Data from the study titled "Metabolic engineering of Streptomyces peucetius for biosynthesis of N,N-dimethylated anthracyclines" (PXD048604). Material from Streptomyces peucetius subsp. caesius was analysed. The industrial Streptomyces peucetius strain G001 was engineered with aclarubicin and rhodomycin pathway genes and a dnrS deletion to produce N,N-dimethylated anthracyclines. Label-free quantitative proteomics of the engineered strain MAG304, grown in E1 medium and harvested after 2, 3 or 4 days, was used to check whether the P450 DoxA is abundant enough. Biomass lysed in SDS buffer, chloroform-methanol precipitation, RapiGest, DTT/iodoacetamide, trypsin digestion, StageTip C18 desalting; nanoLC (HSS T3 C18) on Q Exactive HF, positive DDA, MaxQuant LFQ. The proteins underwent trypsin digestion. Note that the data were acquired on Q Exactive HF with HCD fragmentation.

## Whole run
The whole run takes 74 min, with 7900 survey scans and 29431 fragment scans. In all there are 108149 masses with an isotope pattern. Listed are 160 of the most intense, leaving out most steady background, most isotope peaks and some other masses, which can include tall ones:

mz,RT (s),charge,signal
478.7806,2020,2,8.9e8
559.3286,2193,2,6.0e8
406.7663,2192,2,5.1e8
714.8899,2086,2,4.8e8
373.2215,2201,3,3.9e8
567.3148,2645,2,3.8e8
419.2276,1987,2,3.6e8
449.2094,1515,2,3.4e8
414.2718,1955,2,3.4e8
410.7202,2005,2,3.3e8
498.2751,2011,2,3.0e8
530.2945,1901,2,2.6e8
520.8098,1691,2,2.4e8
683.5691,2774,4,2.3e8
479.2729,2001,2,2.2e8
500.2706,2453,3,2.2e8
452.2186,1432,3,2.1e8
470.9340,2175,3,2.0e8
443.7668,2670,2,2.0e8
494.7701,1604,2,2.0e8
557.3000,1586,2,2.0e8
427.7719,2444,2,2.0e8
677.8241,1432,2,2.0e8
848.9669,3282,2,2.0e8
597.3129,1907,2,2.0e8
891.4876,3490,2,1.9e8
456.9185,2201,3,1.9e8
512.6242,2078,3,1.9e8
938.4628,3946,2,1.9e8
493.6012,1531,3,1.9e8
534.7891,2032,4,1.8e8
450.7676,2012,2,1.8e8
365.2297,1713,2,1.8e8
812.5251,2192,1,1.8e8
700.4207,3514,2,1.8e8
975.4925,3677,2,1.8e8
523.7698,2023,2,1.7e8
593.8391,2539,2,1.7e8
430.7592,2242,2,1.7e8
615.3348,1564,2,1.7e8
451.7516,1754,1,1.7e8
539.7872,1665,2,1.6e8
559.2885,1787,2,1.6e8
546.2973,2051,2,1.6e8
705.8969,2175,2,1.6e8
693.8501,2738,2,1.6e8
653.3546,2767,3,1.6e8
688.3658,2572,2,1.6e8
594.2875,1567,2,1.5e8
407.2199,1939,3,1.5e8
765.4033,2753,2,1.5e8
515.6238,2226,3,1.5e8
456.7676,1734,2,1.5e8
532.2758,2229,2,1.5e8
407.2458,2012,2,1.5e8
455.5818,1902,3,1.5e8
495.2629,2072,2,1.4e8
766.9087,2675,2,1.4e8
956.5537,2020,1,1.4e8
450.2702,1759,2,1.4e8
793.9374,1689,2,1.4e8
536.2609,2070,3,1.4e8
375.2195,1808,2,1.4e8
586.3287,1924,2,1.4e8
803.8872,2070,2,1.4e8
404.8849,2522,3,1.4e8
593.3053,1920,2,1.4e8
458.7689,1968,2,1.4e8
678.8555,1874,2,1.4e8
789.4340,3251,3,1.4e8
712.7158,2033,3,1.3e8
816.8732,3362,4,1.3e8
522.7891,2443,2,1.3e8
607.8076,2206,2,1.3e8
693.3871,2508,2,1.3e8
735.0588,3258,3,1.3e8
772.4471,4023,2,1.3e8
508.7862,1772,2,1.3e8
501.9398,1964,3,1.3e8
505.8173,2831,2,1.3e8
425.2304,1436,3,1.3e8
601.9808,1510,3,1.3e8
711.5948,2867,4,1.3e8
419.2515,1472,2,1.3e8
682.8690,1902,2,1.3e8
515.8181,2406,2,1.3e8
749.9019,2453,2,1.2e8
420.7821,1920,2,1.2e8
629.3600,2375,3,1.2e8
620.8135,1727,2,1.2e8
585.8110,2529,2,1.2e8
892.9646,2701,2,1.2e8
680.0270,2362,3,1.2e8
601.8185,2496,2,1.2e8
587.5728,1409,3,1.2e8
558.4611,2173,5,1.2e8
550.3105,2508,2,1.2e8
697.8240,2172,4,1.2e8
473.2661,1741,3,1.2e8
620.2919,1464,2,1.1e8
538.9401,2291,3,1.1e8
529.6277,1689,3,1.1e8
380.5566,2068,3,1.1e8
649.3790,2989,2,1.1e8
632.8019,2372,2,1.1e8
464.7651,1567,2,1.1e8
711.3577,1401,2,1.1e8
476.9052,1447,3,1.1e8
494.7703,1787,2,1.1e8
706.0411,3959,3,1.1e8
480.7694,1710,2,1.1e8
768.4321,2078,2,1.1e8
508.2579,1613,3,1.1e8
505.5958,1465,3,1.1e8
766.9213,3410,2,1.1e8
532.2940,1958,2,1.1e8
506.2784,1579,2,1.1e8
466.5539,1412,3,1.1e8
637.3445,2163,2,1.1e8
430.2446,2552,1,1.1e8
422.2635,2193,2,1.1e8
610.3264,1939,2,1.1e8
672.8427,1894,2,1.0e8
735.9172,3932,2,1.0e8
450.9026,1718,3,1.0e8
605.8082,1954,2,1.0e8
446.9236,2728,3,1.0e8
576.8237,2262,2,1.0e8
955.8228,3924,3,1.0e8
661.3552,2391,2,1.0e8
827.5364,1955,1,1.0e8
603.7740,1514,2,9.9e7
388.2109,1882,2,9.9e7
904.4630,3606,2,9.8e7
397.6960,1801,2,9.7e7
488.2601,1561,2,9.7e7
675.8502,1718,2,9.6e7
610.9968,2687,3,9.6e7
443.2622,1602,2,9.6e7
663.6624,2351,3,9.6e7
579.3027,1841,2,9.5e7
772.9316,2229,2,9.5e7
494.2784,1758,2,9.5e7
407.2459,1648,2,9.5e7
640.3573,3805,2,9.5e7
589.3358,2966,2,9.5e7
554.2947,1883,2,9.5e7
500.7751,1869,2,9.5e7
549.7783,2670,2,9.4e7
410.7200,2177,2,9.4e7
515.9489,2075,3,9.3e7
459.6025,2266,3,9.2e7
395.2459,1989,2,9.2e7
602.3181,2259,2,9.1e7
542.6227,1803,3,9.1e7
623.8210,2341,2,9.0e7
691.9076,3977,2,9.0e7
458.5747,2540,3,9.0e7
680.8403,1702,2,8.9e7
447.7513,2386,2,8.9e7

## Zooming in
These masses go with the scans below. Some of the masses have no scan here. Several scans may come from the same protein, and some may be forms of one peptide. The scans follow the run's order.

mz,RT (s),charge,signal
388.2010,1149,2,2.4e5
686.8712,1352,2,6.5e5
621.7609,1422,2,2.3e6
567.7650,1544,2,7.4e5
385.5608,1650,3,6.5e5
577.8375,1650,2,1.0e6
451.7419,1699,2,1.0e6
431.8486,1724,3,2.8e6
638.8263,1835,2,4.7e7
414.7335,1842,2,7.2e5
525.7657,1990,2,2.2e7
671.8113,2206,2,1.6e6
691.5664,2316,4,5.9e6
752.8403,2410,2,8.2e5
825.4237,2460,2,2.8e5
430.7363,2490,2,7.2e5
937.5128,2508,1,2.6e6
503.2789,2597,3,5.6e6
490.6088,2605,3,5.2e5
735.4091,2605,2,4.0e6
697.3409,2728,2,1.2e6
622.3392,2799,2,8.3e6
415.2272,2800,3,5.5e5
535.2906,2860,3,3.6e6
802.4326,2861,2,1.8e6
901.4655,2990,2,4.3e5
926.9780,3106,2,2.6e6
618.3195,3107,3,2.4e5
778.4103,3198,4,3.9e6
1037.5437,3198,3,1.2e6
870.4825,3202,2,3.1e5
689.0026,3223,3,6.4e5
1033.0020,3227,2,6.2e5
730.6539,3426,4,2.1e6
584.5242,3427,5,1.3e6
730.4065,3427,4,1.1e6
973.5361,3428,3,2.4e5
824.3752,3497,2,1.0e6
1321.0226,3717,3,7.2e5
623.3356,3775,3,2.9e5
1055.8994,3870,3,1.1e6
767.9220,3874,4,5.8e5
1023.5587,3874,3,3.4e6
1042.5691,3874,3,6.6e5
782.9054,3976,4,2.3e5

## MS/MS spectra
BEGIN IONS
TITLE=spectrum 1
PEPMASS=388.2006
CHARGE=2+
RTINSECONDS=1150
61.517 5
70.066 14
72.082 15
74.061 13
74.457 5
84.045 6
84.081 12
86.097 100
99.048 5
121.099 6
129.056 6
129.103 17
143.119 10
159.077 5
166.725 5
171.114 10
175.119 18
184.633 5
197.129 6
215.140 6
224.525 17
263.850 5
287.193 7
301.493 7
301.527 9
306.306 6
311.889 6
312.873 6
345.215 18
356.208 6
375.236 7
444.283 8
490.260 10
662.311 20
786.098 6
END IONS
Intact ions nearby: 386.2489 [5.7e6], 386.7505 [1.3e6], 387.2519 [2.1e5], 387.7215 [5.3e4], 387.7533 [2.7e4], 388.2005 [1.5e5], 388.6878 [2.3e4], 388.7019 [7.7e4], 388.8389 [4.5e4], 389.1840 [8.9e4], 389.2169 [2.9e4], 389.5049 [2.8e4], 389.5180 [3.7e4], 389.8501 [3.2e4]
Leading candidate: LGDDVTR
Estimated probability: 0.98
Fragment matches:
175.119 → y1
375.236 → y3
490.260 → y4
662.311 → y6
171.114 → b2
143.119 → a2
72.082 → Imm-V
74.061 → Imm-T
86.097 → Imm-L/I

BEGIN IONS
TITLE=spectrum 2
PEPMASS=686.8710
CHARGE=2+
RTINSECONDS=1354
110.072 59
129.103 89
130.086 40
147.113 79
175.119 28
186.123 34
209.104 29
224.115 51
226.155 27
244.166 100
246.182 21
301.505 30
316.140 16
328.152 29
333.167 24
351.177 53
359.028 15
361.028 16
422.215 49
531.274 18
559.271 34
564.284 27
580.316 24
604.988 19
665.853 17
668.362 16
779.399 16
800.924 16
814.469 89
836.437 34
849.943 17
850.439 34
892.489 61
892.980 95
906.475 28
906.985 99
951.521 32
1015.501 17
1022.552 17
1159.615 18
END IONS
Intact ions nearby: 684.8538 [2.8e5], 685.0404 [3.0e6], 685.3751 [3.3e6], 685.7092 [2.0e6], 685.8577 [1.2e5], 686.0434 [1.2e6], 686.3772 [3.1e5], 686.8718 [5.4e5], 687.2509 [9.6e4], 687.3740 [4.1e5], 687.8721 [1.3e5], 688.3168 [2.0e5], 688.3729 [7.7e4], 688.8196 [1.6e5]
Leading candidate: NVHAHPTLGEAVK
Estimated probability: 0.99
Fragment matches:
147.113 → y1
246.182 → y2
814.469 → y8
951.521 → y9
1022.552 → y10
1159.615 → y11
580.316 → y11++
351.177 → b3
422.215 → b4
559.271 → b5
564.284 → b11++
129.103 → y1-H2O
130.086 → y1-NH3
333.167 → b3-H2O
186.123 → a2
110.072 → Imm-H

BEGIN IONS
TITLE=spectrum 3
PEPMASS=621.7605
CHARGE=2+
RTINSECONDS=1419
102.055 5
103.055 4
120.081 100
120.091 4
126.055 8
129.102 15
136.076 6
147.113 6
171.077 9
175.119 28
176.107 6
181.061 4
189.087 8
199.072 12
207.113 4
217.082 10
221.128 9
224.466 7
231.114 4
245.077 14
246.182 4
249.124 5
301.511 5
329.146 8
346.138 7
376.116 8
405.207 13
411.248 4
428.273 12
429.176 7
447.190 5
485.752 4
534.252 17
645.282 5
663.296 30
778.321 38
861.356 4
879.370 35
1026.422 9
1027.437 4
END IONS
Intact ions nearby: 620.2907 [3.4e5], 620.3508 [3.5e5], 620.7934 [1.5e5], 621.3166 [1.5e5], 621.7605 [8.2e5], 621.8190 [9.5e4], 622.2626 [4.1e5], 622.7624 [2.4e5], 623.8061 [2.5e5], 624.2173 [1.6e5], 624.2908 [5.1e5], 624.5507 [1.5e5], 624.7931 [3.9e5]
Leading candidate: ESFTDEETER
Estimated probability: 0.99
Fragment matches:
175.119 → y1
405.207 → y3
534.252 → y4
663.296 → y5
778.321 → y6
879.370 → y7
217.082 → b2
645.282 → y5-H2O
861.356 → y7-H2O
199.072 → b2-H2O
346.138 → b3-H2O
447.190 → b4-H2O
102.055 → a1
189.087 → a2
221.128 → int(FT-CO)
231.114 → int(FT-H2O)
245.077 → int(DE)
249.124 → int(FT)
120.081 → Imm-F

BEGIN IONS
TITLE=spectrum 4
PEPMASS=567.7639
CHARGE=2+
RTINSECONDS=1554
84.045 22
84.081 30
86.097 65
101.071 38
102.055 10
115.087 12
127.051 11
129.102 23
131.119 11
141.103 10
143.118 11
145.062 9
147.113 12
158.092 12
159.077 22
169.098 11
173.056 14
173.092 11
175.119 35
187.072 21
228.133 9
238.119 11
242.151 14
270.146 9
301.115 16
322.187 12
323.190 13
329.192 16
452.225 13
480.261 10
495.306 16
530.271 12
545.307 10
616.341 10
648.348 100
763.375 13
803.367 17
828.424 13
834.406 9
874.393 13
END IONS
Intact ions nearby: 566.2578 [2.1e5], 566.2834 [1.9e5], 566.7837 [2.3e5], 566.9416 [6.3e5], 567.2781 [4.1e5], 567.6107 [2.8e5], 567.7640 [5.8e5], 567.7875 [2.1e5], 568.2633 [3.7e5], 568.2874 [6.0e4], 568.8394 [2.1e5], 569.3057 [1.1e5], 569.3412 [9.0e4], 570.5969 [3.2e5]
Leading candidate: GDQADPAGTFR
Estimated probability: 0.99
Fragment matches:
175.119 → y1
322.187 → y2
480.261 → y4
648.348 → y6
763.375 → y7
834.406 → y8
173.056 → b2
301.115 → b3
158.092 → y1-NH3
145.062 → a2
84.045 → Imm-Q-NH3
101.071 → Imm-Q

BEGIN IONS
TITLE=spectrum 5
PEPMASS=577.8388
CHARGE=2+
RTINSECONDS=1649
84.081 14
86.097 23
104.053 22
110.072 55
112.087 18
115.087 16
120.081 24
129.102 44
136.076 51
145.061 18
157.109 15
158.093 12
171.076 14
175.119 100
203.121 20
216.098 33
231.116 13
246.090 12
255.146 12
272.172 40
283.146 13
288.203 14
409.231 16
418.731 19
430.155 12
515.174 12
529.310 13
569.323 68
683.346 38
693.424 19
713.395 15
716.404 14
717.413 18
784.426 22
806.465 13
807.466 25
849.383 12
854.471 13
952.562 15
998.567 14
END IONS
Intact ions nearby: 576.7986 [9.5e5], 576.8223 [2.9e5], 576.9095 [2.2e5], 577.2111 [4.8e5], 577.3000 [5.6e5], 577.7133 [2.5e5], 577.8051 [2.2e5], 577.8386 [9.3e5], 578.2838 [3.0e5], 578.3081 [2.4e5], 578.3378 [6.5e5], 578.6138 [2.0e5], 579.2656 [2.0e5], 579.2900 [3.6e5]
Leading candidate: RLLGGETGPVR
Estimated probability: 0.90
Fragment matches:
175.119 → y1
529.310 → y5
998.567 → y10
784.426 → b8
157.109 → y1-H2O
158.093 → y1-NH3
569.323 → parent-NH3++
86.097 → Imm-L/I
112.087 → Imm-R-NH3

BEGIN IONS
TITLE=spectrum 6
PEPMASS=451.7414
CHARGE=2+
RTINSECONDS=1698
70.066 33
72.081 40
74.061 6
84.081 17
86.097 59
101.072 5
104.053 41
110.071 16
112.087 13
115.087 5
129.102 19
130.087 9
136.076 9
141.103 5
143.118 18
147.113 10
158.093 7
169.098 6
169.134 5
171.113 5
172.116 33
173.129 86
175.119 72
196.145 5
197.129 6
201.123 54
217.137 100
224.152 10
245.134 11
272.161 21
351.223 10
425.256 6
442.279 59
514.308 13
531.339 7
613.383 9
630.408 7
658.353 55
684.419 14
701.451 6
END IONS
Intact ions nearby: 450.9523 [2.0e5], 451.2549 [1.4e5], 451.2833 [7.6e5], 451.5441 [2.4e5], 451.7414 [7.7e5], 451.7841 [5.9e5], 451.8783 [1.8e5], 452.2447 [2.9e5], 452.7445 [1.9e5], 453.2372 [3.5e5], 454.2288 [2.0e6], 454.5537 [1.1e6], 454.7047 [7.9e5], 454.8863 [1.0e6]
Leading candidate: MLSEPAVR
Estimated probability: 0.25
Other possibilities: something unlisted 0.75
Fragment matches:
175.119 → y1
442.279 → y4
658.353 → y6
245.134 → b2
158.093 → y1-NH3
425.256 → y4-NH3
217.137 → a2
141.103 → int(PA-CO)
143.118 → int(AV-CO)
169.098 → int(PA)
171.113 → int(AV)
173.129 → int(LS-CO)
201.123 → int(LS)
70.066 → Imm-P
72.081 → Imm-V
86.097 → Imm-L/I
104.053 → Imm-M
112.087 → Imm-R-NH3

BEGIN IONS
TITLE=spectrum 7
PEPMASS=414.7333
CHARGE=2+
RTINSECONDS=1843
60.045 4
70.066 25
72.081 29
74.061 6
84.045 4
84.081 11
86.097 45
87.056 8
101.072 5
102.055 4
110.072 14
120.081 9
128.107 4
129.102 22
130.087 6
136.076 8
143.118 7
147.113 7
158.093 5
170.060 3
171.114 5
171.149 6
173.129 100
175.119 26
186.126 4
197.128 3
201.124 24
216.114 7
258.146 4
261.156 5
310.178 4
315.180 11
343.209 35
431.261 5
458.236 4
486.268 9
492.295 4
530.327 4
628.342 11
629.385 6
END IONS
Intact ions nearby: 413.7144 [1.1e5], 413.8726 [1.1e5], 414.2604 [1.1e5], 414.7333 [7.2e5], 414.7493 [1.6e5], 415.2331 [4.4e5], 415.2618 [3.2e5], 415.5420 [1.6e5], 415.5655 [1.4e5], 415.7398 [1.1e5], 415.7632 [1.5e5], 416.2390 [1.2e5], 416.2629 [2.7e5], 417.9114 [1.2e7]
Leading candidate: SLGLDPAR
Estimated probability: 0.50
Other possibilities: LSGLDAPR 0.10; something unlisted 0.40
Fragment matches (best match):
175.119 → y1
343.209 → y3
458.236 → y4
628.342 → y6
201.124 → b2
258.146 → b3
158.093 → y1-NH3
60.045 → a1
173.129 → a2
143.118 → int(LG-CO)
171.114 → int(LG)
70.066 → Imm-P
86.097 → Imm-L/I

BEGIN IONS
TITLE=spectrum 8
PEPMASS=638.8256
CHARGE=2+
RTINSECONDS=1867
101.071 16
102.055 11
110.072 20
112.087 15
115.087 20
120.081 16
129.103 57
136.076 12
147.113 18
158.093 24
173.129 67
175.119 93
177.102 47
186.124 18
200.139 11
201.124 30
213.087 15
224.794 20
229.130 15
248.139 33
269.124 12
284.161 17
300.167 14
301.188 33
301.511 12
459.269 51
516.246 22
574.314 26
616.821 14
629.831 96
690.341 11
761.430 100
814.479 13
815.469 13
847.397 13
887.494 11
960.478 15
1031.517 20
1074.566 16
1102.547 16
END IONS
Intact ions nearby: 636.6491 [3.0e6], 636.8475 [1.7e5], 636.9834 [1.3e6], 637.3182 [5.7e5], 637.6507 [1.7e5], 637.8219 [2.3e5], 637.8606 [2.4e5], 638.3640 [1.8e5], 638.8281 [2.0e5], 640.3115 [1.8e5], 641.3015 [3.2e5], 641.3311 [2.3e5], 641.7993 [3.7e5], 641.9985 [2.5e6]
Leading candidate: no peptide assigned

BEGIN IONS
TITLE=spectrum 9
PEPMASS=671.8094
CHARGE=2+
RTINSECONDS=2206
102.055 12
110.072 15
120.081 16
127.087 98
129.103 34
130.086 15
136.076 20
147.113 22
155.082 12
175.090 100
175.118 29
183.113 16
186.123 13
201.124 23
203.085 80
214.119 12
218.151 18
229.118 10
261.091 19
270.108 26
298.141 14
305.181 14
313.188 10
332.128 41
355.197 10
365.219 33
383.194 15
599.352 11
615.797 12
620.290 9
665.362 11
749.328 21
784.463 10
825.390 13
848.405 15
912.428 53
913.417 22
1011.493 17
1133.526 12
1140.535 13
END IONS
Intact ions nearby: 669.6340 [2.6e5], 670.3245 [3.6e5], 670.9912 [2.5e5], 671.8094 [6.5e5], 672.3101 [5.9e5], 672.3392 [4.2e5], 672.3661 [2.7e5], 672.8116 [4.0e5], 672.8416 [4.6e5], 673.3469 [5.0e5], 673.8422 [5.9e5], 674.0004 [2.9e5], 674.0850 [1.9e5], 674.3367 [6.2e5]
Leading candidate: AMEVSC[Carbamidomethyl]NSVFAK
Estimated probability: 0.99
Fragment matches:
147.113 → y1
218.151 → y2
365.219 → y3
665.362 → y6
825.390 → y7
912.428 → y8
1011.493 → y9
1140.535 → y10
203.085 → b2
332.128 → b3
129.103 → y1-H2O
130.086 → y1-NH3
201.124 → y2-NH3
175.090 → a2
229.118 → int(EV)
261.091 → int(ME)
102.055 → Imm-E
120.081 → Imm-F

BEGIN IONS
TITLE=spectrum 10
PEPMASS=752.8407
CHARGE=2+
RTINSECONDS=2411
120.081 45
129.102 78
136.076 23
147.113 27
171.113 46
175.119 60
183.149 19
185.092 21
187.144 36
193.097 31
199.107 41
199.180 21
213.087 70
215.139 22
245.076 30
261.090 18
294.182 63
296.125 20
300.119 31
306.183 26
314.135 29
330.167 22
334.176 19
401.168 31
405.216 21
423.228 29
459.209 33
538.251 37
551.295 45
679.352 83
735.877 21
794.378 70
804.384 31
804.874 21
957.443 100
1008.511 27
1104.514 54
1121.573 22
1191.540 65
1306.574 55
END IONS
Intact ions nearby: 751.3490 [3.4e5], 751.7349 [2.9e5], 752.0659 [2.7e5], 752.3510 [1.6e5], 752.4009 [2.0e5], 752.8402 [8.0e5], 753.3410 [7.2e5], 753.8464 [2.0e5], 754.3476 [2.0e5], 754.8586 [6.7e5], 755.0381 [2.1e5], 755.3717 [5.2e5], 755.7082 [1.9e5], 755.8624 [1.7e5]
Leading candidate: TPDSFYDQGATFR
Estimated probability: 0.99
Fragment matches:
175.119 → y1
423.228 → y3
551.295 → y5
679.352 → y6
794.378 → y7
957.443 → y8
1104.514 → y9
1191.540 → y10
1306.574 → y11
199.107 → b2
314.135 → b3
401.168 → b4
296.125 → b3-H2O
171.113 → a2
185.092 → int(PD-CO)
213.087 → int(PD)
300.119 → int(PDS)
120.081 → Imm-F
136.076 → Imm-Y

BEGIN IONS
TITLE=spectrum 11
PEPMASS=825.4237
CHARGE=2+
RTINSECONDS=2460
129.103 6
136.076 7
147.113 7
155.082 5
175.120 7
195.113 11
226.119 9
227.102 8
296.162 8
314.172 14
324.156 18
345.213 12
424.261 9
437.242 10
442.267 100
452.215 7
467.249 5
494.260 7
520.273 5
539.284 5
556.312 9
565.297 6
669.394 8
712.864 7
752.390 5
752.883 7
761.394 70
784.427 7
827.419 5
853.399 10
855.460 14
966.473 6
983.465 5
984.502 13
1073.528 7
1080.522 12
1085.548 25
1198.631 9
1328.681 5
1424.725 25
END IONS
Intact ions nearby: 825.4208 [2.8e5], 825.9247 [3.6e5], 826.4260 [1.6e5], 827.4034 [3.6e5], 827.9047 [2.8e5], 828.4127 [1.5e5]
Leading candidate: AGPPELTEADLNPPTK
Estimated probability: 0.99
Fragment matches:
147.113 → y1
345.213 → y3
442.267 → y4
556.312 → y5
669.394 → y6
784.427 → y7
855.460 → y8
984.502 → y9
1085.548 → y10
1198.631 → y11
1424.725 → y13
712.864 → y13++
761.394 → y14++
226.119 → b3
452.215 → b5
565.297 → b6
129.103 → y1-H2O
424.261 → y4-H2O
539.284 → y5-NH3
752.390 → y14-H2O++
752.883 → y14-NH3++
155.082 → int(GP)
195.113 → int(PP)
227.102 → int(PE)
296.162 → int(PPT)
324.156 → int(PPE)
437.242 → int(PPEL)

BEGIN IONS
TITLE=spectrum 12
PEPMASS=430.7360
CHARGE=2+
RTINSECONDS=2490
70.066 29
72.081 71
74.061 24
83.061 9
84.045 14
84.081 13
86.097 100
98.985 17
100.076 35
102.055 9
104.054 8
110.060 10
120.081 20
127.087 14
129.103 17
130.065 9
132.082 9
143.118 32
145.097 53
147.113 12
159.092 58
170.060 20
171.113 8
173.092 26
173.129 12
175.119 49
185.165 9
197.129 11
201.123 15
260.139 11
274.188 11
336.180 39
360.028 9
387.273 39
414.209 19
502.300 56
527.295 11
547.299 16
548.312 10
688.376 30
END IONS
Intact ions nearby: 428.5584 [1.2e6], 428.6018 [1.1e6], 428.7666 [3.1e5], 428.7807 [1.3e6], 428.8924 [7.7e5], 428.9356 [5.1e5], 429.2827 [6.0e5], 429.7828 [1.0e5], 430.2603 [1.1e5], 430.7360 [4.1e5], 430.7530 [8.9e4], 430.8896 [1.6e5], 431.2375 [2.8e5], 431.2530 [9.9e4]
Leading candidate: ATWDLVR
Estimated probability: 0.95
Fragment matches:
175.119 → y1
274.188 → y2
387.273 → y3
502.300 → y4
688.376 → y5
173.092 → b2
336.180 → y5-NH3++
145.097 → a2
72.081 → Imm-V
74.061 → Imm-T
86.097 → Imm-L/I
159.092 → Imm-W

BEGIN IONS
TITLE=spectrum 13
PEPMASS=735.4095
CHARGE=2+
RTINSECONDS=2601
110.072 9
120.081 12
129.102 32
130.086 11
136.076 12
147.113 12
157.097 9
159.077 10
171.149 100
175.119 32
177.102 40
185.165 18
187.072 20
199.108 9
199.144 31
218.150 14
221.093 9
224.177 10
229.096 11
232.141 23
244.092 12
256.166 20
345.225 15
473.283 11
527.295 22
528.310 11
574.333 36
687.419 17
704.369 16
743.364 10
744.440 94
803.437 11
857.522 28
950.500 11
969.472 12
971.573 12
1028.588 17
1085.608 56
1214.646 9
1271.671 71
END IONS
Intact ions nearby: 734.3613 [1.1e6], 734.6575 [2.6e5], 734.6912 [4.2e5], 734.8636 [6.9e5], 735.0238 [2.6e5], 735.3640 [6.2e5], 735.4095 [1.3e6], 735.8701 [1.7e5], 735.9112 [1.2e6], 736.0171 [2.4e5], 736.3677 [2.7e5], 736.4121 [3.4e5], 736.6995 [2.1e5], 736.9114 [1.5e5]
Leading candidate: VVGEGGNLGLTQLGR
Estimated probability: 0.99
Fragment matches:
175.119 → y1
232.141 → y2
345.225 → y3
473.283 → y4
574.333 → y5
687.419 → y6
744.440 → y7
857.522 → y8
971.573 → y9
1028.588 → y10
1085.608 → y11
1214.646 → y12
1271.671 → y13
199.144 → b2
256.166 → b3
171.149 → a2
129.102 → int(VG-CO)
157.097 → int(VG)
159.077 → int(GE-CO)
187.072 → int(GE)
244.092 → int(GEG)

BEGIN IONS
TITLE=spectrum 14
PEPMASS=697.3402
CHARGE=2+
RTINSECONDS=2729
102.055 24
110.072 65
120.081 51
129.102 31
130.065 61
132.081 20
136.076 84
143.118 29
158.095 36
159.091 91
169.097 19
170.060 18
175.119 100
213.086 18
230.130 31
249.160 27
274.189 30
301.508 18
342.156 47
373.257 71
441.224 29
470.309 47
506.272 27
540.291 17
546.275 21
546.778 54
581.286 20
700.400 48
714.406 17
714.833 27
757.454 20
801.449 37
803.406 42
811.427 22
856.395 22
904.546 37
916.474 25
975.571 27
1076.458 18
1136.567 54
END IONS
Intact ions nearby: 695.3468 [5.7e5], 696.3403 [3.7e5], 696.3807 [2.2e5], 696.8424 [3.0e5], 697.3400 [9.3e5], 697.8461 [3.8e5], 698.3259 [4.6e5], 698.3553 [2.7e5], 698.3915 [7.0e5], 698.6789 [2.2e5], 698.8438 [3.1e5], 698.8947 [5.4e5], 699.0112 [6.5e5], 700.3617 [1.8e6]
Leading candidate: WAGYDTPSLEVR
Estimated probability: 0.99
Fragment matches:
175.119 → y1
274.189 → y2
700.400 → y6
801.449 → y7
916.474 → y8
1136.567 → y10
158.095 → y1-NH3
230.130 → a2
102.055 → Imm-E
136.076 → Imm-Y
159.091 → Imm-W

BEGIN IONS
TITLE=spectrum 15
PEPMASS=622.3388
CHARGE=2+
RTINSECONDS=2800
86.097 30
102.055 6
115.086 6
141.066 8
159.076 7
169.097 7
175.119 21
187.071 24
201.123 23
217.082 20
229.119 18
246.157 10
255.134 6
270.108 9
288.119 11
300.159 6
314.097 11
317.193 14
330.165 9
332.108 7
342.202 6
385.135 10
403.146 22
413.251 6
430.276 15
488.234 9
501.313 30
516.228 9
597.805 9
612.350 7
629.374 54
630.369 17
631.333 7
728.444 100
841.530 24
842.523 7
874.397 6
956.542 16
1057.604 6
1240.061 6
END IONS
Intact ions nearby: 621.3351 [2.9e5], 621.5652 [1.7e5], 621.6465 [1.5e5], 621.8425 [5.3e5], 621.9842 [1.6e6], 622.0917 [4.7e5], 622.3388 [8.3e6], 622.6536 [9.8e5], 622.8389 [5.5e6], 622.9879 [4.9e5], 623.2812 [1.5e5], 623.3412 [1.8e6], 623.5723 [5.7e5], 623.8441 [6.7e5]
Leading candidate: ADTDIVQALAAR
Estimated probability: 0.99
Fragment matches:
175.119 → y1
246.157 → y2
317.193 → y3
430.276 → y4
501.313 → y5
629.374 → y6
728.444 → y7
841.530 → y8
956.542 → y9
1057.604 → y10
187.071 → b2
288.119 → b3
403.146 → b4
516.228 → b5
413.251 → y4-NH3
612.350 → y6-NH3
270.108 → b3-H2O
385.135 → b4-H2O
159.076 → a2
488.234 → a5
201.123 → int(DI-CO)
217.082 → int(DT)
229.119 → int(DI)
314.097 → int(DTD-H2O)
330.165 → int(TDI)
332.108 → int(DTD)
86.097 → Imm-L/I

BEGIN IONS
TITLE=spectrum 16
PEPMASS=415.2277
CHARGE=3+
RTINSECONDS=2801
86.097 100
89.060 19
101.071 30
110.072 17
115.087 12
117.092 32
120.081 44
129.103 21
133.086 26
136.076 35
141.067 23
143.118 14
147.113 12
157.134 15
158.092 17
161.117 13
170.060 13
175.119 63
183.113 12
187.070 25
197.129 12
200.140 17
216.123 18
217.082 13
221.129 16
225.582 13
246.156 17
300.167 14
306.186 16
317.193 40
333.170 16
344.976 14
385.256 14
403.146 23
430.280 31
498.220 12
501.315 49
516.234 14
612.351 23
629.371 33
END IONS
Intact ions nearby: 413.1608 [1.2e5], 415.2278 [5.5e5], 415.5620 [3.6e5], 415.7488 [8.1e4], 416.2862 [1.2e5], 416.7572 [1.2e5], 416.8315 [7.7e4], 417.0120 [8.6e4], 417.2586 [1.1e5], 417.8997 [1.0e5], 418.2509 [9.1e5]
Same neutral mass as scan 15, in a different charge state and at about the same time. Recurring here: scan 15's b4, b5, y1, y2, y3, y4, y5 and y6.
Leading candidate: ADTDIVQALAAR
Estimated probability: 0.99
Fragment matches:
175.119 → y1
246.156 → y2
317.193 → y3
430.280 → y4
501.315 → y5
629.371 → y6
187.070 → b2
403.146 → b4
516.234 → b5
158.092 → y1-NH3
300.167 → y3-NH3
612.351 → y6-NH3
498.220 → b5-H2O
217.082 → int(DT)
86.097 → Imm-L/I
101.071 → Imm-Q

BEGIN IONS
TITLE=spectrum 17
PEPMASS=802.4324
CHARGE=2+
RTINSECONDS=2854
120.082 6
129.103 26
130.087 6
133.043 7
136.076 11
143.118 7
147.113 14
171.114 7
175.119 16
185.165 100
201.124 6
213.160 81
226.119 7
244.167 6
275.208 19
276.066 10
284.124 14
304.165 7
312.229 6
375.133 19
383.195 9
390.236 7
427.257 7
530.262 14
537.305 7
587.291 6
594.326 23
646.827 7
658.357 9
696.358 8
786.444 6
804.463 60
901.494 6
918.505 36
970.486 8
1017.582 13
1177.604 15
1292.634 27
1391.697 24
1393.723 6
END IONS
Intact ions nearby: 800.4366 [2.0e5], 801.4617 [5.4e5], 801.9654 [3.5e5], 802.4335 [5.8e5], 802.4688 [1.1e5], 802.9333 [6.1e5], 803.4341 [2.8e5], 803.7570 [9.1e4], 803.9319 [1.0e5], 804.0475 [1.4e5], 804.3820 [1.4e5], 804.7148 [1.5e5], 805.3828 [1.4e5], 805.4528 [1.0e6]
Leading candidate: LVVDC[Carbamidomethyl]VNPLGFDKK
Estimated probability: 0.99
Fragment matches:
147.113 → y1
275.208 → y2
390.236 → y3
537.305 → y4
594.326 → y5
804.463 → y7
918.505 → y8
1017.582 → y9
1177.604 → y10
1292.634 → y11
646.827 → y11++
1391.697 → y12
696.358 → y12++
213.160 → b2
312.229 → b3
427.257 → b4
587.291 → b5
129.103 → y1-H2O
130.087 → y1-NH3
786.444 → y7-H2O
185.165 → a2
143.118 → int(LG-CO)
171.114 → int(LG)
276.066 → int(DC[Carbamidomethyl])
375.133 → int(VDC[Carbamidomethyl])
530.262 → int(PLGFD)
658.357 → int(PLGFDK)
120.082 → Imm-F
133.043 → Imm-C(cam)

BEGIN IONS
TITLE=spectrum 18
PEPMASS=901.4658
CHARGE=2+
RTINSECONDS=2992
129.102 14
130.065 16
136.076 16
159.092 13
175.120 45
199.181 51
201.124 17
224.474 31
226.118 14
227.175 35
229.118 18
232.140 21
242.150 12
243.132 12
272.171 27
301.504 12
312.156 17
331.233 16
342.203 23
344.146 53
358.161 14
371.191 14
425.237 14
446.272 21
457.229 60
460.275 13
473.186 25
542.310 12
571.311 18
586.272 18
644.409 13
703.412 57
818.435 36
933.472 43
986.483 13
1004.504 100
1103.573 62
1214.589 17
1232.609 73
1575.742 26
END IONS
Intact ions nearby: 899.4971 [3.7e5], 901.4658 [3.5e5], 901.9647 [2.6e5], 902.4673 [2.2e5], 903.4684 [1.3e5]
Leading candidate: IIDDIEVADDGTVTLGR
Estimated probability: 0.99
Fragment matches:
175.120 → y1
232.140 → y2
446.272 → y4
703.412 → y7
818.435 → y8
933.472 → y9
1004.504 → y10
1103.573 → y11
1232.609 → y12
1575.742 → y15
227.175 → b2
342.203 → b3
457.229 → b4
986.483 → y10-H2O
1214.589 → y12-H2O
199.181 → a2
201.124 → int(TV)
229.118 → int(ID)
243.132 → int(IE)
344.146 → int(IDD)
358.161 → int(DIE)
473.186 → int(DDIE)

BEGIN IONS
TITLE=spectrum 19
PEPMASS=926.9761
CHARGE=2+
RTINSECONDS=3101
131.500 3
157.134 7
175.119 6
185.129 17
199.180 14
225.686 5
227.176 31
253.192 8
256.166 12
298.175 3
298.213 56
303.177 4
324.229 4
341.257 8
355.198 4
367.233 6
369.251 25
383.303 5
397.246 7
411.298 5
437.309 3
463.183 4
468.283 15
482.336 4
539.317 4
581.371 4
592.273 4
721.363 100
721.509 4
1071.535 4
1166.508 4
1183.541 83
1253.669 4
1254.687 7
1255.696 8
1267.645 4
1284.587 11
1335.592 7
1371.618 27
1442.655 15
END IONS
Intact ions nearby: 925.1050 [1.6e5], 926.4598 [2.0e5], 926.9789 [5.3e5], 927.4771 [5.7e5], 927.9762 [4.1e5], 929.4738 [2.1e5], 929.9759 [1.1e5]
Leading candidate: ILALASTPSYDPSSFAGR
Estimated probability: 0.99
Fragment matches:
175.119 → y1
303.177 → y3
721.363 → y7
1183.541 → y11
592.273 → y11++
1284.587 → y12
1371.618 → y13
1442.655 → y14
227.176 → b2
298.213 → b3
411.298 → b4
482.336 → b5
1166.508 → y11-NH3
199.180 → a2
383.303 → a4
157.134 → int(LA-CO)
185.129 → int(LA)
256.166 → int(ALA)
369.251 → int(LALA)
463.183 → int(PSYD)

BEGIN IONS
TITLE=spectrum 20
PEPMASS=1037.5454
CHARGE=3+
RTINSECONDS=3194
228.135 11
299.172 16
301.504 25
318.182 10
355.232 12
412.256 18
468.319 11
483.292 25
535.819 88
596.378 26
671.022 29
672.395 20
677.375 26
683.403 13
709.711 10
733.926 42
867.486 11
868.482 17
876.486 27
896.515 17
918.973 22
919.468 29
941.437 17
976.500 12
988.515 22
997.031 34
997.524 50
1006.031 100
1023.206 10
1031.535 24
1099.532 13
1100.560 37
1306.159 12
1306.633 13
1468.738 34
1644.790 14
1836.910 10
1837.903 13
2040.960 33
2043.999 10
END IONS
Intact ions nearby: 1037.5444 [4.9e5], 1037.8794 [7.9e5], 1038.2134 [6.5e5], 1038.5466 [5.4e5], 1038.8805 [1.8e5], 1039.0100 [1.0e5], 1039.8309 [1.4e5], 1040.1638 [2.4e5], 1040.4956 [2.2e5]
Leading candidate: LAVQALSSQSN[Deamidated]GSDREIPADRLEVAVLDR
Estimated probability: 0.90
Fragment matches:
672.395 → y6
535.819 → y9++
677.375 → y12++
733.926 → y13++
876.486 → y15++
1006.031 → y18++
412.256 → b4
483.292 → b5
596.378 → b6
683.403 → b7
1100.560 → b11
1644.790 → b16
2040.960 → b20
1468.738 → b28++
896.515 → y8-H2O
867.486 → y15-H2O++
997.031 → y18-H2O++
997.524 → y18-NH3++
1306.159 → y24-NH3++
1836.910 → b18-H2O
1837.903 → b18-NH3
918.973 → b18-H2O++
919.468 → b18-NH3++
1031.535 → parent-H2O+++
228.135 → int(VQ)
299.172 → int(AVQ)

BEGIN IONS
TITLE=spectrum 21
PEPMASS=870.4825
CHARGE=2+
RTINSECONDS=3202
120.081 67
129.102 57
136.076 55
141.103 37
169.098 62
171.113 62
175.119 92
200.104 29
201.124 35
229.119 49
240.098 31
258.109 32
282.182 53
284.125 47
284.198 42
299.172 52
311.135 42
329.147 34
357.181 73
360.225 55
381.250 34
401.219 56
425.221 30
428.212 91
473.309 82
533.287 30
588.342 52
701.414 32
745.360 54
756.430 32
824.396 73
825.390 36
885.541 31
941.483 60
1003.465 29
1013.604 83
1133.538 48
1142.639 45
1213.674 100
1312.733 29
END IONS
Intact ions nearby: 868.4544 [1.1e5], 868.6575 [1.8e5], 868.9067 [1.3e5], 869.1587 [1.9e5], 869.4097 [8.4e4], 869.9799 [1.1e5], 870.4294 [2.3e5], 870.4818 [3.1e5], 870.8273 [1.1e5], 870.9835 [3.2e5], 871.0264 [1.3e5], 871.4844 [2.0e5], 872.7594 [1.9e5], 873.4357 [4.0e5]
Leading candidate: VEQAVAEGAAIIDIGGVK
Estimated probability: 0.99
Fragment matches:
360.225 → y4
473.309 → y5
588.342 → y6
701.414 → y7
885.541 → y9
1013.604 → y11
1142.639 → y12
1213.674 → y13
1312.733 → y14
756.430 → y16++
229.119 → b2
357.181 → b3
428.212 → b4
129.102 → y1-H2O
201.124 → a2
200.104 → int(GAA)
240.098 → int(AEG-H2O)
258.109 → int(AEG)
299.172 → int(QAV)
311.135 → int(EQA-H2O)
329.147 → int(EQA)

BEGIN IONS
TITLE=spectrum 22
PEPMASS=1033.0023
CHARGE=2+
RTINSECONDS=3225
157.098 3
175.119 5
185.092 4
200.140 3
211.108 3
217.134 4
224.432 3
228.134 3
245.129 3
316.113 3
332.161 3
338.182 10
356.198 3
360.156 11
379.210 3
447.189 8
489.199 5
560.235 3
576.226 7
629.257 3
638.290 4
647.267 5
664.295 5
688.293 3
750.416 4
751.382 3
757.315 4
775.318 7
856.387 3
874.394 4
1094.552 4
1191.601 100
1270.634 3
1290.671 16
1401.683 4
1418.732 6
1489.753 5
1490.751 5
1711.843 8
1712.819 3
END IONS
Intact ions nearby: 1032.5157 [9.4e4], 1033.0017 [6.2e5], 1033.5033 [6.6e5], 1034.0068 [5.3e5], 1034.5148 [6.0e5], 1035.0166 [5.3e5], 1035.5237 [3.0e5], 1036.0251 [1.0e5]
Leading candidate: SPFDEAQVPGSAEALVEYR
Estimated probability: 0.99
Fragment matches:
175.119 → y1
338.182 → y2
750.416 → y6
1094.552 → y10
1191.601 → y11
1290.671 → y12
1418.732 → y13
1489.753 → y14
185.092 → b2
332.161 → b3
447.189 → b4
576.226 → b5
647.267 → b6
874.394 → b8
629.257 → b6-H2O
757.315 → b7-H2O
856.387 → b8-H2O
157.098 → a2
200.140 → int(QV-CO)
217.134 → int(PF-CO)
228.134 → int(QV)
245.129 → int(PF)
316.113 → int(DEA)
360.156 → int(PFD)
489.199 → int(PFDE)
560.235 → int(PFDEA)
688.293 → int(PFDEAQ)
1490.751 → y14 13C

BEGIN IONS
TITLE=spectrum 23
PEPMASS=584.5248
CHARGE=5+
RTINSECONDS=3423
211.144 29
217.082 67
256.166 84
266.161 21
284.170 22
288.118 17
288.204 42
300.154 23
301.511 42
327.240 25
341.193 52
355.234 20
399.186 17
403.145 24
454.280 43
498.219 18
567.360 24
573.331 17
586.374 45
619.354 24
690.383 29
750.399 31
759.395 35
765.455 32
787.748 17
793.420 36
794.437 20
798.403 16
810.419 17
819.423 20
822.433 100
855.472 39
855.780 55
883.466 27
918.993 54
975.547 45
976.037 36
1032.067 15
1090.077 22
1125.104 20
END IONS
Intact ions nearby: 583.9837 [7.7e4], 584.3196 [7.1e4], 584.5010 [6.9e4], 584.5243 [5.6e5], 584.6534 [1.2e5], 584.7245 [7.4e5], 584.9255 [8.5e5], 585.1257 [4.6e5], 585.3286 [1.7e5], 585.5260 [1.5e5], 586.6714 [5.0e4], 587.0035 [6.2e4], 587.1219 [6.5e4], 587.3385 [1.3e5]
Leading candidate: VVGVVSEADLLAKEELRDTEPTLIGHK
Estimated probability: 0.99
Fragment matches:
284.170 → y2
341.193 → y3
454.280 → y4
567.360 → y5
765.455 → y7
690.383 → y12++
819.423 → y14++
883.466 → y15++
918.993 → y16++
975.547 → y17++
1032.067 → y18++
1125.104 → y20++
750.399 → y20+++
793.420 → y21+++
855.472 → y23+++
256.166 → b3
355.234 → b4
822.433 → b23+++
266.161 → y2-H2O
810.419 → y14-H2O++
327.240 → a4
217.082 → int(SE)
288.118 → int(SEA)
300.154 → int(ADL)
403.145 → int(SEAD)
619.354 → int(PTLIGH)

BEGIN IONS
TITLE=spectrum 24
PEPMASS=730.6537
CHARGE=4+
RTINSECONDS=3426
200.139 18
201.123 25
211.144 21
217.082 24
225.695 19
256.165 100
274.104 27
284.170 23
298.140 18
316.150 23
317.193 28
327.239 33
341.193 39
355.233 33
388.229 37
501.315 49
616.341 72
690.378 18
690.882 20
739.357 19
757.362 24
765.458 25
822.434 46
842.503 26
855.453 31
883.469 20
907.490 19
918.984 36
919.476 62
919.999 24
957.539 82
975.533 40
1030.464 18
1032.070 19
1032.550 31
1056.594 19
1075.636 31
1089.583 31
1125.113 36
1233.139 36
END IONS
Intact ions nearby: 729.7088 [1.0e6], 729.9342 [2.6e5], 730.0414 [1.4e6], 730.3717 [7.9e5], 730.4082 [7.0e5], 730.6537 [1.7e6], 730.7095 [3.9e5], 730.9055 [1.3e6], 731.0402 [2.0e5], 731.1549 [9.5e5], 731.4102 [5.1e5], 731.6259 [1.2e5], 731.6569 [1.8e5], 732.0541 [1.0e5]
Leading candidate: VVGVVSEADLLAKEELRDTEPTLIGHK with an M+1 precursor
Estimated probability: 0.99
Fragment matches:
284.170 → y2
341.193 → y3
765.458 → y7
690.378 → y12++
883.469 → y15++
918.984 → y16++
975.533 → y17++
1032.070 → y18++
1089.583 → y19++
1125.113 → y20++
855.453 → y23+++
907.490 → y25+++
256.165 → b3
355.233 → b4
1233.139 → b23++
822.434 → b23+++
327.239 → a4
200.139 → int(AK)
217.082 → int(SE)
298.140 → int(VSE-H2O)
316.150 → int(VSE)
690.882 → y12++ 13C

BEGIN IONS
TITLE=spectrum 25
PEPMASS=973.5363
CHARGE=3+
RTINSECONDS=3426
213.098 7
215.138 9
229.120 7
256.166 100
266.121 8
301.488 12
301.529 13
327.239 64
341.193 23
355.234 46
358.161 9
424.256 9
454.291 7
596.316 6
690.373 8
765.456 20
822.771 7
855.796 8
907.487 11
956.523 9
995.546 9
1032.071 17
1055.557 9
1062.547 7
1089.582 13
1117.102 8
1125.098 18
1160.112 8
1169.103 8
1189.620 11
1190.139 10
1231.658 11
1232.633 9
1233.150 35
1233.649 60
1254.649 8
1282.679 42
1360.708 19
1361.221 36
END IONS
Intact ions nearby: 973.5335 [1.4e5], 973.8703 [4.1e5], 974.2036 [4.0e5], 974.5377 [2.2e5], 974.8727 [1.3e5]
Same neutral mass as scan 23, at another charge and at about the same time. The peaks in common include scan 23's b3, b4, y3, y7, y12++, y18++ and y20++.
Leading candidate: VVGVVSEADLLAKEELRDTEPTLIGHK
Estimated probability: 0.90
Fragment matches:
341.193 → y3
765.456 → y7
995.546 → y9
690.373 → y12++
1032.071 → y18++
1089.582 → y19++
1125.098 → y20++
1189.620 → y21++
1282.679 → y23++
1360.708 → y25++
256.166 → b3
355.234 → b4
454.291 → b5
1233.150 → b23++
1117.102 → b21-H2O++
327.239 → a4
215.138 → int(TL)
1233.649 → b23++ 13C
1361.221 → y25++ 13C

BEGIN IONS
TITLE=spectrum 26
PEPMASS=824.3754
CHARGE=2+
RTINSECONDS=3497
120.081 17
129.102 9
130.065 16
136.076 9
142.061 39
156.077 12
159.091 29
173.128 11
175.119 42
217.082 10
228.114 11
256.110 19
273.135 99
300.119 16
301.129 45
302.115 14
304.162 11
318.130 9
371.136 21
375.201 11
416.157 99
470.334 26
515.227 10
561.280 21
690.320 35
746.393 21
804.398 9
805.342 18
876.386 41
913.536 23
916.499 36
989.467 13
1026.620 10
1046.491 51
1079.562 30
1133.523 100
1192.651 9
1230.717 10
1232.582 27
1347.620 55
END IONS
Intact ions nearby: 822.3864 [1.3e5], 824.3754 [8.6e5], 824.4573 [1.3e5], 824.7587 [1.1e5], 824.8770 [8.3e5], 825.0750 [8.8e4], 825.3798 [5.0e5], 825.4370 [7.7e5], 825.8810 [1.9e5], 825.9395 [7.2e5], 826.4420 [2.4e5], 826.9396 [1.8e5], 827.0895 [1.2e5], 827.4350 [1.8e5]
Leading candidate: [Carbamidomethyl]-GWDVSGLADEWAER
Estimated probability: 0.65
Other possibilities: something unlisted 0.35
Fragment matches:
175.119 → y1
304.162 → y2
375.201 → y3
561.280 → y4
690.320 → y5
805.342 → y6
876.386 → y7
989.467 → y8
1046.491 → y9
1133.523 → y10
1232.582 → y11
1347.620 → y12
301.129 → b2
416.157 → b3
515.227 → b4
273.135 → a2
302.115 → int(WD)
159.091 → Imm-W

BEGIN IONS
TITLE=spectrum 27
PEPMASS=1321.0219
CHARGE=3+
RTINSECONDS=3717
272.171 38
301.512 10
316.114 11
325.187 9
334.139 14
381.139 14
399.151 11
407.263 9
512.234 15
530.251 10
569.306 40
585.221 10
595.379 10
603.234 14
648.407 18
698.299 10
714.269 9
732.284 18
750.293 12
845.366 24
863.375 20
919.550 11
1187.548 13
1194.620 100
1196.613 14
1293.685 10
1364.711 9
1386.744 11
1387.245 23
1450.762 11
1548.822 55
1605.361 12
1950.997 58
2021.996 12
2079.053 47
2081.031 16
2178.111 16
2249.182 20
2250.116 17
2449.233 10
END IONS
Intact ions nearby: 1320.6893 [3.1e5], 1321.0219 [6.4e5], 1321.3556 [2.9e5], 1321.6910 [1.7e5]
Leading candidate: unidentified

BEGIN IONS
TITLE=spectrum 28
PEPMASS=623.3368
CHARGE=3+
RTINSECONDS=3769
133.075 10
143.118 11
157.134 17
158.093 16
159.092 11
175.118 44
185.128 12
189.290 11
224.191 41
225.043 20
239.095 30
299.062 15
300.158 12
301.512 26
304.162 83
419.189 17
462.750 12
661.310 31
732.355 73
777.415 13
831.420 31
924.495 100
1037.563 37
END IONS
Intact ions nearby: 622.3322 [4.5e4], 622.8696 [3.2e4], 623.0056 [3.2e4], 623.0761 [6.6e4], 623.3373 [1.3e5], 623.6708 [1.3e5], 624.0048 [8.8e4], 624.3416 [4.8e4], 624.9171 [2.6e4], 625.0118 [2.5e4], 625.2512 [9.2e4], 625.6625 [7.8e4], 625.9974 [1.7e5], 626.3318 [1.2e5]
Leading candidate: ARPQATLADLVAELDER
Estimated probability: 0.90
Fragment matches:
175.118 → y1
304.162 → y2
419.189 → y3
661.310 → y5
732.355 → y6
831.420 → y7
924.495 → b9
462.750 → b9++
1037.563 → b10
158.093 → y1-NH3
157.134 → int(LA-CO)
185.128 → int(LA)
300.158 → int(LAD)

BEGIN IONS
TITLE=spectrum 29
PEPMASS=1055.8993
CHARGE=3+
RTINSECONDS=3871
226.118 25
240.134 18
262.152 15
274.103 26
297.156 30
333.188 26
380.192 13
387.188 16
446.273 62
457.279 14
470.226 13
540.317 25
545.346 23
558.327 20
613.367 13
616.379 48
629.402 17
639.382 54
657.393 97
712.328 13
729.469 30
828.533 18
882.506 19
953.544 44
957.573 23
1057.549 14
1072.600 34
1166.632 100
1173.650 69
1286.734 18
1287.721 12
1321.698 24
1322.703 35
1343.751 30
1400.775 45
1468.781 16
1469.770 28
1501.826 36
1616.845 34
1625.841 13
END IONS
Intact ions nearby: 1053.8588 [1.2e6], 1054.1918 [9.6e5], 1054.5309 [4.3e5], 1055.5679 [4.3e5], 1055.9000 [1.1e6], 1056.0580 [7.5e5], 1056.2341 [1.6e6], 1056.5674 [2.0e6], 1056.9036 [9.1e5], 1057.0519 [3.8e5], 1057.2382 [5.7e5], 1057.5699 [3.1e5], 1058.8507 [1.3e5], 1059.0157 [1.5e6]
Leading candidate: AAK[Methyl]TATVPQAPAAGTAQDTGGLTDEVIAVLASR
Estimated probability: 0.85
Other possibilities: something unlisted 0.15
Fragment matches:
262.152 → y2
333.188 → y3
446.273 → y4
545.346 → y5
616.379 → y6
729.469 → y7
828.533 → y8
957.573 → y9
1072.600 → y10
1173.650 → y11
1286.734 → y12
1343.751 → y13
1400.775 → y14
1501.826 → y15
1616.845 → y16
457.279 → b5
558.327 → b6
657.393 → b7
882.506 → b9
953.544 → b10
540.317 → b6-H2O
639.382 → b7-H2O
629.402 → a7
226.118 → int(PQ)
240.134 → int(APA)
274.103 → int(DTG)
297.156 → int(PQA)
387.188 → int(GLTD)

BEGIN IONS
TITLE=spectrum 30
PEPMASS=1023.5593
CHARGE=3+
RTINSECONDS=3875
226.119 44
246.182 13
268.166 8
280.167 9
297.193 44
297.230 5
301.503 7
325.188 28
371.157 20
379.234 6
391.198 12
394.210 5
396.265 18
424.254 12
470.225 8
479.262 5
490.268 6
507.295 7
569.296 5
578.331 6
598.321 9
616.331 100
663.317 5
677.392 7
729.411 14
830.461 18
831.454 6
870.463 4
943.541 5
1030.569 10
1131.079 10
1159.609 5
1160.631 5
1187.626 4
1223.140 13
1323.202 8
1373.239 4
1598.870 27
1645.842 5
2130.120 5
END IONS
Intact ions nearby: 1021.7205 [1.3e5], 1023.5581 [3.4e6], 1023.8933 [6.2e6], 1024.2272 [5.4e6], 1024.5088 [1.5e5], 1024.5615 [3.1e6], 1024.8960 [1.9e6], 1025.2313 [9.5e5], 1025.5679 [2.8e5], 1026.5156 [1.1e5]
Leading candidate: GPAVVSLAIFNEGSKPQTLESITLPGTDVK
Estimated probability: 0.90
Fragment matches:
246.182 → y2
616.331 → y6
729.411 → y7
830.461 → y8
943.541 → y9
1030.569 → y10
1159.609 → y11
1598.870 → y15
1131.079 → y21++
1187.626 → y22++
1223.140 → y23++
1323.202 → y25++
226.119 → b3
325.188 → b4
424.254 → b5
598.321 → y6-H2O
677.392 → b8-H2O
297.193 → a4
268.166 → int(PAV)
371.157 → int(PGTD)
470.225 → int(PGTDV)
569.296 → int(PQTLE)

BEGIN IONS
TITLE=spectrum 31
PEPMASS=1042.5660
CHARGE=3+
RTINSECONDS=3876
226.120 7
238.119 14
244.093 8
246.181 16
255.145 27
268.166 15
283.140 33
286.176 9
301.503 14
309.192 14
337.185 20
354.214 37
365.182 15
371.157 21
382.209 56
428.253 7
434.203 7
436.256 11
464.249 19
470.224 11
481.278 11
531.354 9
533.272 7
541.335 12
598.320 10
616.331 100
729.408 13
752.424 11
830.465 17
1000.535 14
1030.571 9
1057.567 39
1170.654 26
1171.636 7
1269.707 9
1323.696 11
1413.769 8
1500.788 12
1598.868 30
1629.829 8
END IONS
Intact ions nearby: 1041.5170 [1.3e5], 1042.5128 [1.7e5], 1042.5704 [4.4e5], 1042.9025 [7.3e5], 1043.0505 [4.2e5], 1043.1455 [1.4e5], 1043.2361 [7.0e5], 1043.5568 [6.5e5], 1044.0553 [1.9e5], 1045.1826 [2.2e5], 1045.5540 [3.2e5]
Leading candidate: [Carbamidomethyl]-GPAVVSLAIFNEGSKPQTLESITLPGTDVK
Estimated probability: 0.35
Other possibilities: something unlisted 0.65
Fragment matches:
246.181 → y2
616.331 → y6
729.408 → y7
830.465 → y8
1030.571 → y10
1598.868 → y15
1000.535 → y19++
1057.567 → y20++
283.140 → b3
382.209 → b4
481.278 → b5
752.424 → b8
598.320 → y6-H2O
1413.769 → y27-NH3++
1323.696 → b26-H2O++
255.145 → a3
354.214 → a4
226.120 → int(PQ)
244.093 → int(NE)
268.166 → int(PAV)
286.176 → int(VVS)
371.157 → int(PGTD)
470.224 → int(PGTDV)

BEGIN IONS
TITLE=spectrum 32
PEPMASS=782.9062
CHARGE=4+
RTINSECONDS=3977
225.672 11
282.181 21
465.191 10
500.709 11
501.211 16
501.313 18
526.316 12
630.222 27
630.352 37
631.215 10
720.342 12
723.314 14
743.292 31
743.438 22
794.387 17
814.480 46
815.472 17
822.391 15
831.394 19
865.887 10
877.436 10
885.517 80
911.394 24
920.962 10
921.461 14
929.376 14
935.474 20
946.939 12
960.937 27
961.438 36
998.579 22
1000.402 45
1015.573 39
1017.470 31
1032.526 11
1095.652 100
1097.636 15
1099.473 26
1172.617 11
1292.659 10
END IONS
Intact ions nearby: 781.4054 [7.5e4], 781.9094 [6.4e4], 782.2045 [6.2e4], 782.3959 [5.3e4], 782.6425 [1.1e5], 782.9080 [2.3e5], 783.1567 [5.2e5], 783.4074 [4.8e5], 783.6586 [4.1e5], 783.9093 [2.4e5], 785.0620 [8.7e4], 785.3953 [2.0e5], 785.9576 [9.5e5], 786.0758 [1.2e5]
Leading candidate: C[Pyro-carbamidomethyl]HPHDLWAVPRPPDC[Carbamidomethyl]VLPIAAIENIVR
Estimated probability: 0.70
Other possibilities: something unlisted 0.30
Fragment matches:
501.313 → y4
630.352 → y5
743.438 → y6
814.480 → y7
885.517 → y8
998.579 → y9
1095.652 → y10
1015.573 → y18++
743.292 → b6
929.376 → b7
465.191 → b7++
1000.402 → b8
500.709 → b8++
1099.473 → b9
831.394 → b14++
911.394 → b15++
960.937 → b16++
1017.470 → b17++
822.391 → b14-H2O++
282.181 → int(PIA)
720.342 → int(PHDLWA)
961.438 → b16++ 13C

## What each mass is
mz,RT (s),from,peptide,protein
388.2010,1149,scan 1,LGDDVTR,Penicillin-binding transpeptidase domain-containing protein (A0ABY6I9C5)
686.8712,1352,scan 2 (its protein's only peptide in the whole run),NVHAHPTLGEAVK,lpdA (rests on one peptide)
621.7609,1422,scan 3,ESFTDEETER,-
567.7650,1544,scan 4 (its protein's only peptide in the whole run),GDQADPAGTFR,Arylamine N-acetyltransferase (A0ABY6I7X0) (rests on one peptide)
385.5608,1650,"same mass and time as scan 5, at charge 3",RLLGGETGPVR,-
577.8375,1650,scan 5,RLLGGETGPVR,-
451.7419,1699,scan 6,MLSEPAVR (only a guess),"ABC transporter ATP-binding protein (A0ABY6I3D5), if the peptide is right"
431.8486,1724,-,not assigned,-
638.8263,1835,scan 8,not assigned,-
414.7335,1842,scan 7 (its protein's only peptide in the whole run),SLGLDPAR (uncertain),"pgeF, if the peptide is right (rests on one peptide)"
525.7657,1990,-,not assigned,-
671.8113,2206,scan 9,AMEVSC[Carbamidomethyl]NSVFAK,Penicillin-binding transpeptidase domain-containing protein (A0ABY6I9C5)
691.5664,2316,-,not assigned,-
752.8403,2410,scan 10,TPDSFYDQGATFR,folP
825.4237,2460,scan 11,AGPPELTEADLNPPTK,-
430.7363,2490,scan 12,ATWDLVR,ABC transporter ATP-binding protein (A0ABY6I3D5)
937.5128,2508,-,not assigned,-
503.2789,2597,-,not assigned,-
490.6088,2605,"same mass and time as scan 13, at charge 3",VVGEGGNLGLTQLGR,-
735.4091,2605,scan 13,VVGEGGNLGLTQLGR,-
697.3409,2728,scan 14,WAGYDTPSLEVR,PAC2 family protein (A0ABY6I5M4)
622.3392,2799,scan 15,ADTDIVQALAAR,npdG
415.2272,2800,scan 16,ADTDIVQALAAR,npdG
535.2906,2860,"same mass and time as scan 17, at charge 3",LVVDC[Carbamidomethyl]VNPLGFDKK,npdG
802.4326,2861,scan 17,LVVDC[Carbamidomethyl]VNPLGFDKK,npdG
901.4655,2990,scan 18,IIDDIEVADDGTVTLGR,-
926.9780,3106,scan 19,ILALASTPSYDPSSFAGR,Penicillin-binding transpeptidase domain-containing protein (A0ABY6I9C5)
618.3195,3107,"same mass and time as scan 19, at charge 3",ILALASTPSYDPSSFAGR,Penicillin-binding transpeptidase domain-containing protein (A0ABY6I9C5)
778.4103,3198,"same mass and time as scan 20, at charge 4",LAVQALSSQSN[Deamidated]GSDREIPADRLEVAVLDR,-
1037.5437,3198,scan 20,LAVQALSSQSN[Deamidated]GSDREIPADRLEVAVLDR,-
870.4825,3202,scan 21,VEQAVAEGAAIIDIGGVK,folP
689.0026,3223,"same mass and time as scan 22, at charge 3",SPFDEAQVPGSAEALVEYR,PAC2 family protein (A0ABY6I5M4)
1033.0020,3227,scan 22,SPFDEAQVPGSAEALVEYR,PAC2 family protein (A0ABY6I5M4)
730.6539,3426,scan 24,VVGVVSEADLLAKEELRDTEPTLIGHK with an M+1 precursor,-
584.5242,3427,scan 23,VVGVVSEADLLAKEELRDTEPTLIGHK,-
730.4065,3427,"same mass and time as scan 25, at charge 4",VVGVVSEADLLAKEELRDTEPTLIGHK,-
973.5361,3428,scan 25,VVGVVSEADLLAKEELRDTEPTLIGHK,-
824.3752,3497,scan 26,[Carbamidomethyl]-GWDVSGLADEWAER (uncertain),-
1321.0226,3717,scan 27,not assigned,-
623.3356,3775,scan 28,ARPQATLADLVAELDER,-
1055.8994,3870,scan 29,AAK[Methyl]TATVPQAPAAGTAQDTGGLTDEVIAVLASR,-
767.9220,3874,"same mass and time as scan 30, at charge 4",GPAVVSLAIFNEGSKPQTLESITLPGTDVK,-
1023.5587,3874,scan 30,GPAVVSLAIFNEGSKPQTLESITLPGTDVK,-
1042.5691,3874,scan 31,[Carbamidomethyl]-GPAVVSLAIFNEGSKPQTLESITLPGTDVK (only a guess),-
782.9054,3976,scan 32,C[Pyro-carbamidomethyl]HPHDLWAVPRPPDC[Carbamidomethyl]VLPIAAIENIVR (uncertain),-

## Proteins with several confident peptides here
- Scans 1, 9 and 19: 3 peptides of Penicillin-binding transpeptidase domain-containing protein (OGH68_18770, A0ABY6I9C5). These scans cover residues 168-185 and 270-288 of its 486 residues.
- Scans 10 and 21: 2 peptides of Dihydropteroate synthase (folP, A0ABY6IB47). These scans cover residues 23-35 and 43-60 of its 286 residues.
- Scans 14 and 22: 2 peptides of PAC2 family protein (OGH68_08600, A0ABY6I5M4). These scans cover residues 86-97 and 171-189 of its 312 residues.
- Scans 15, 16 and 17: 2 peptides of NADPH-dependent F420 reductase (npdG, A0ABY6I482). These scans cover residues 115-128 and 185-196 of its 239 residues.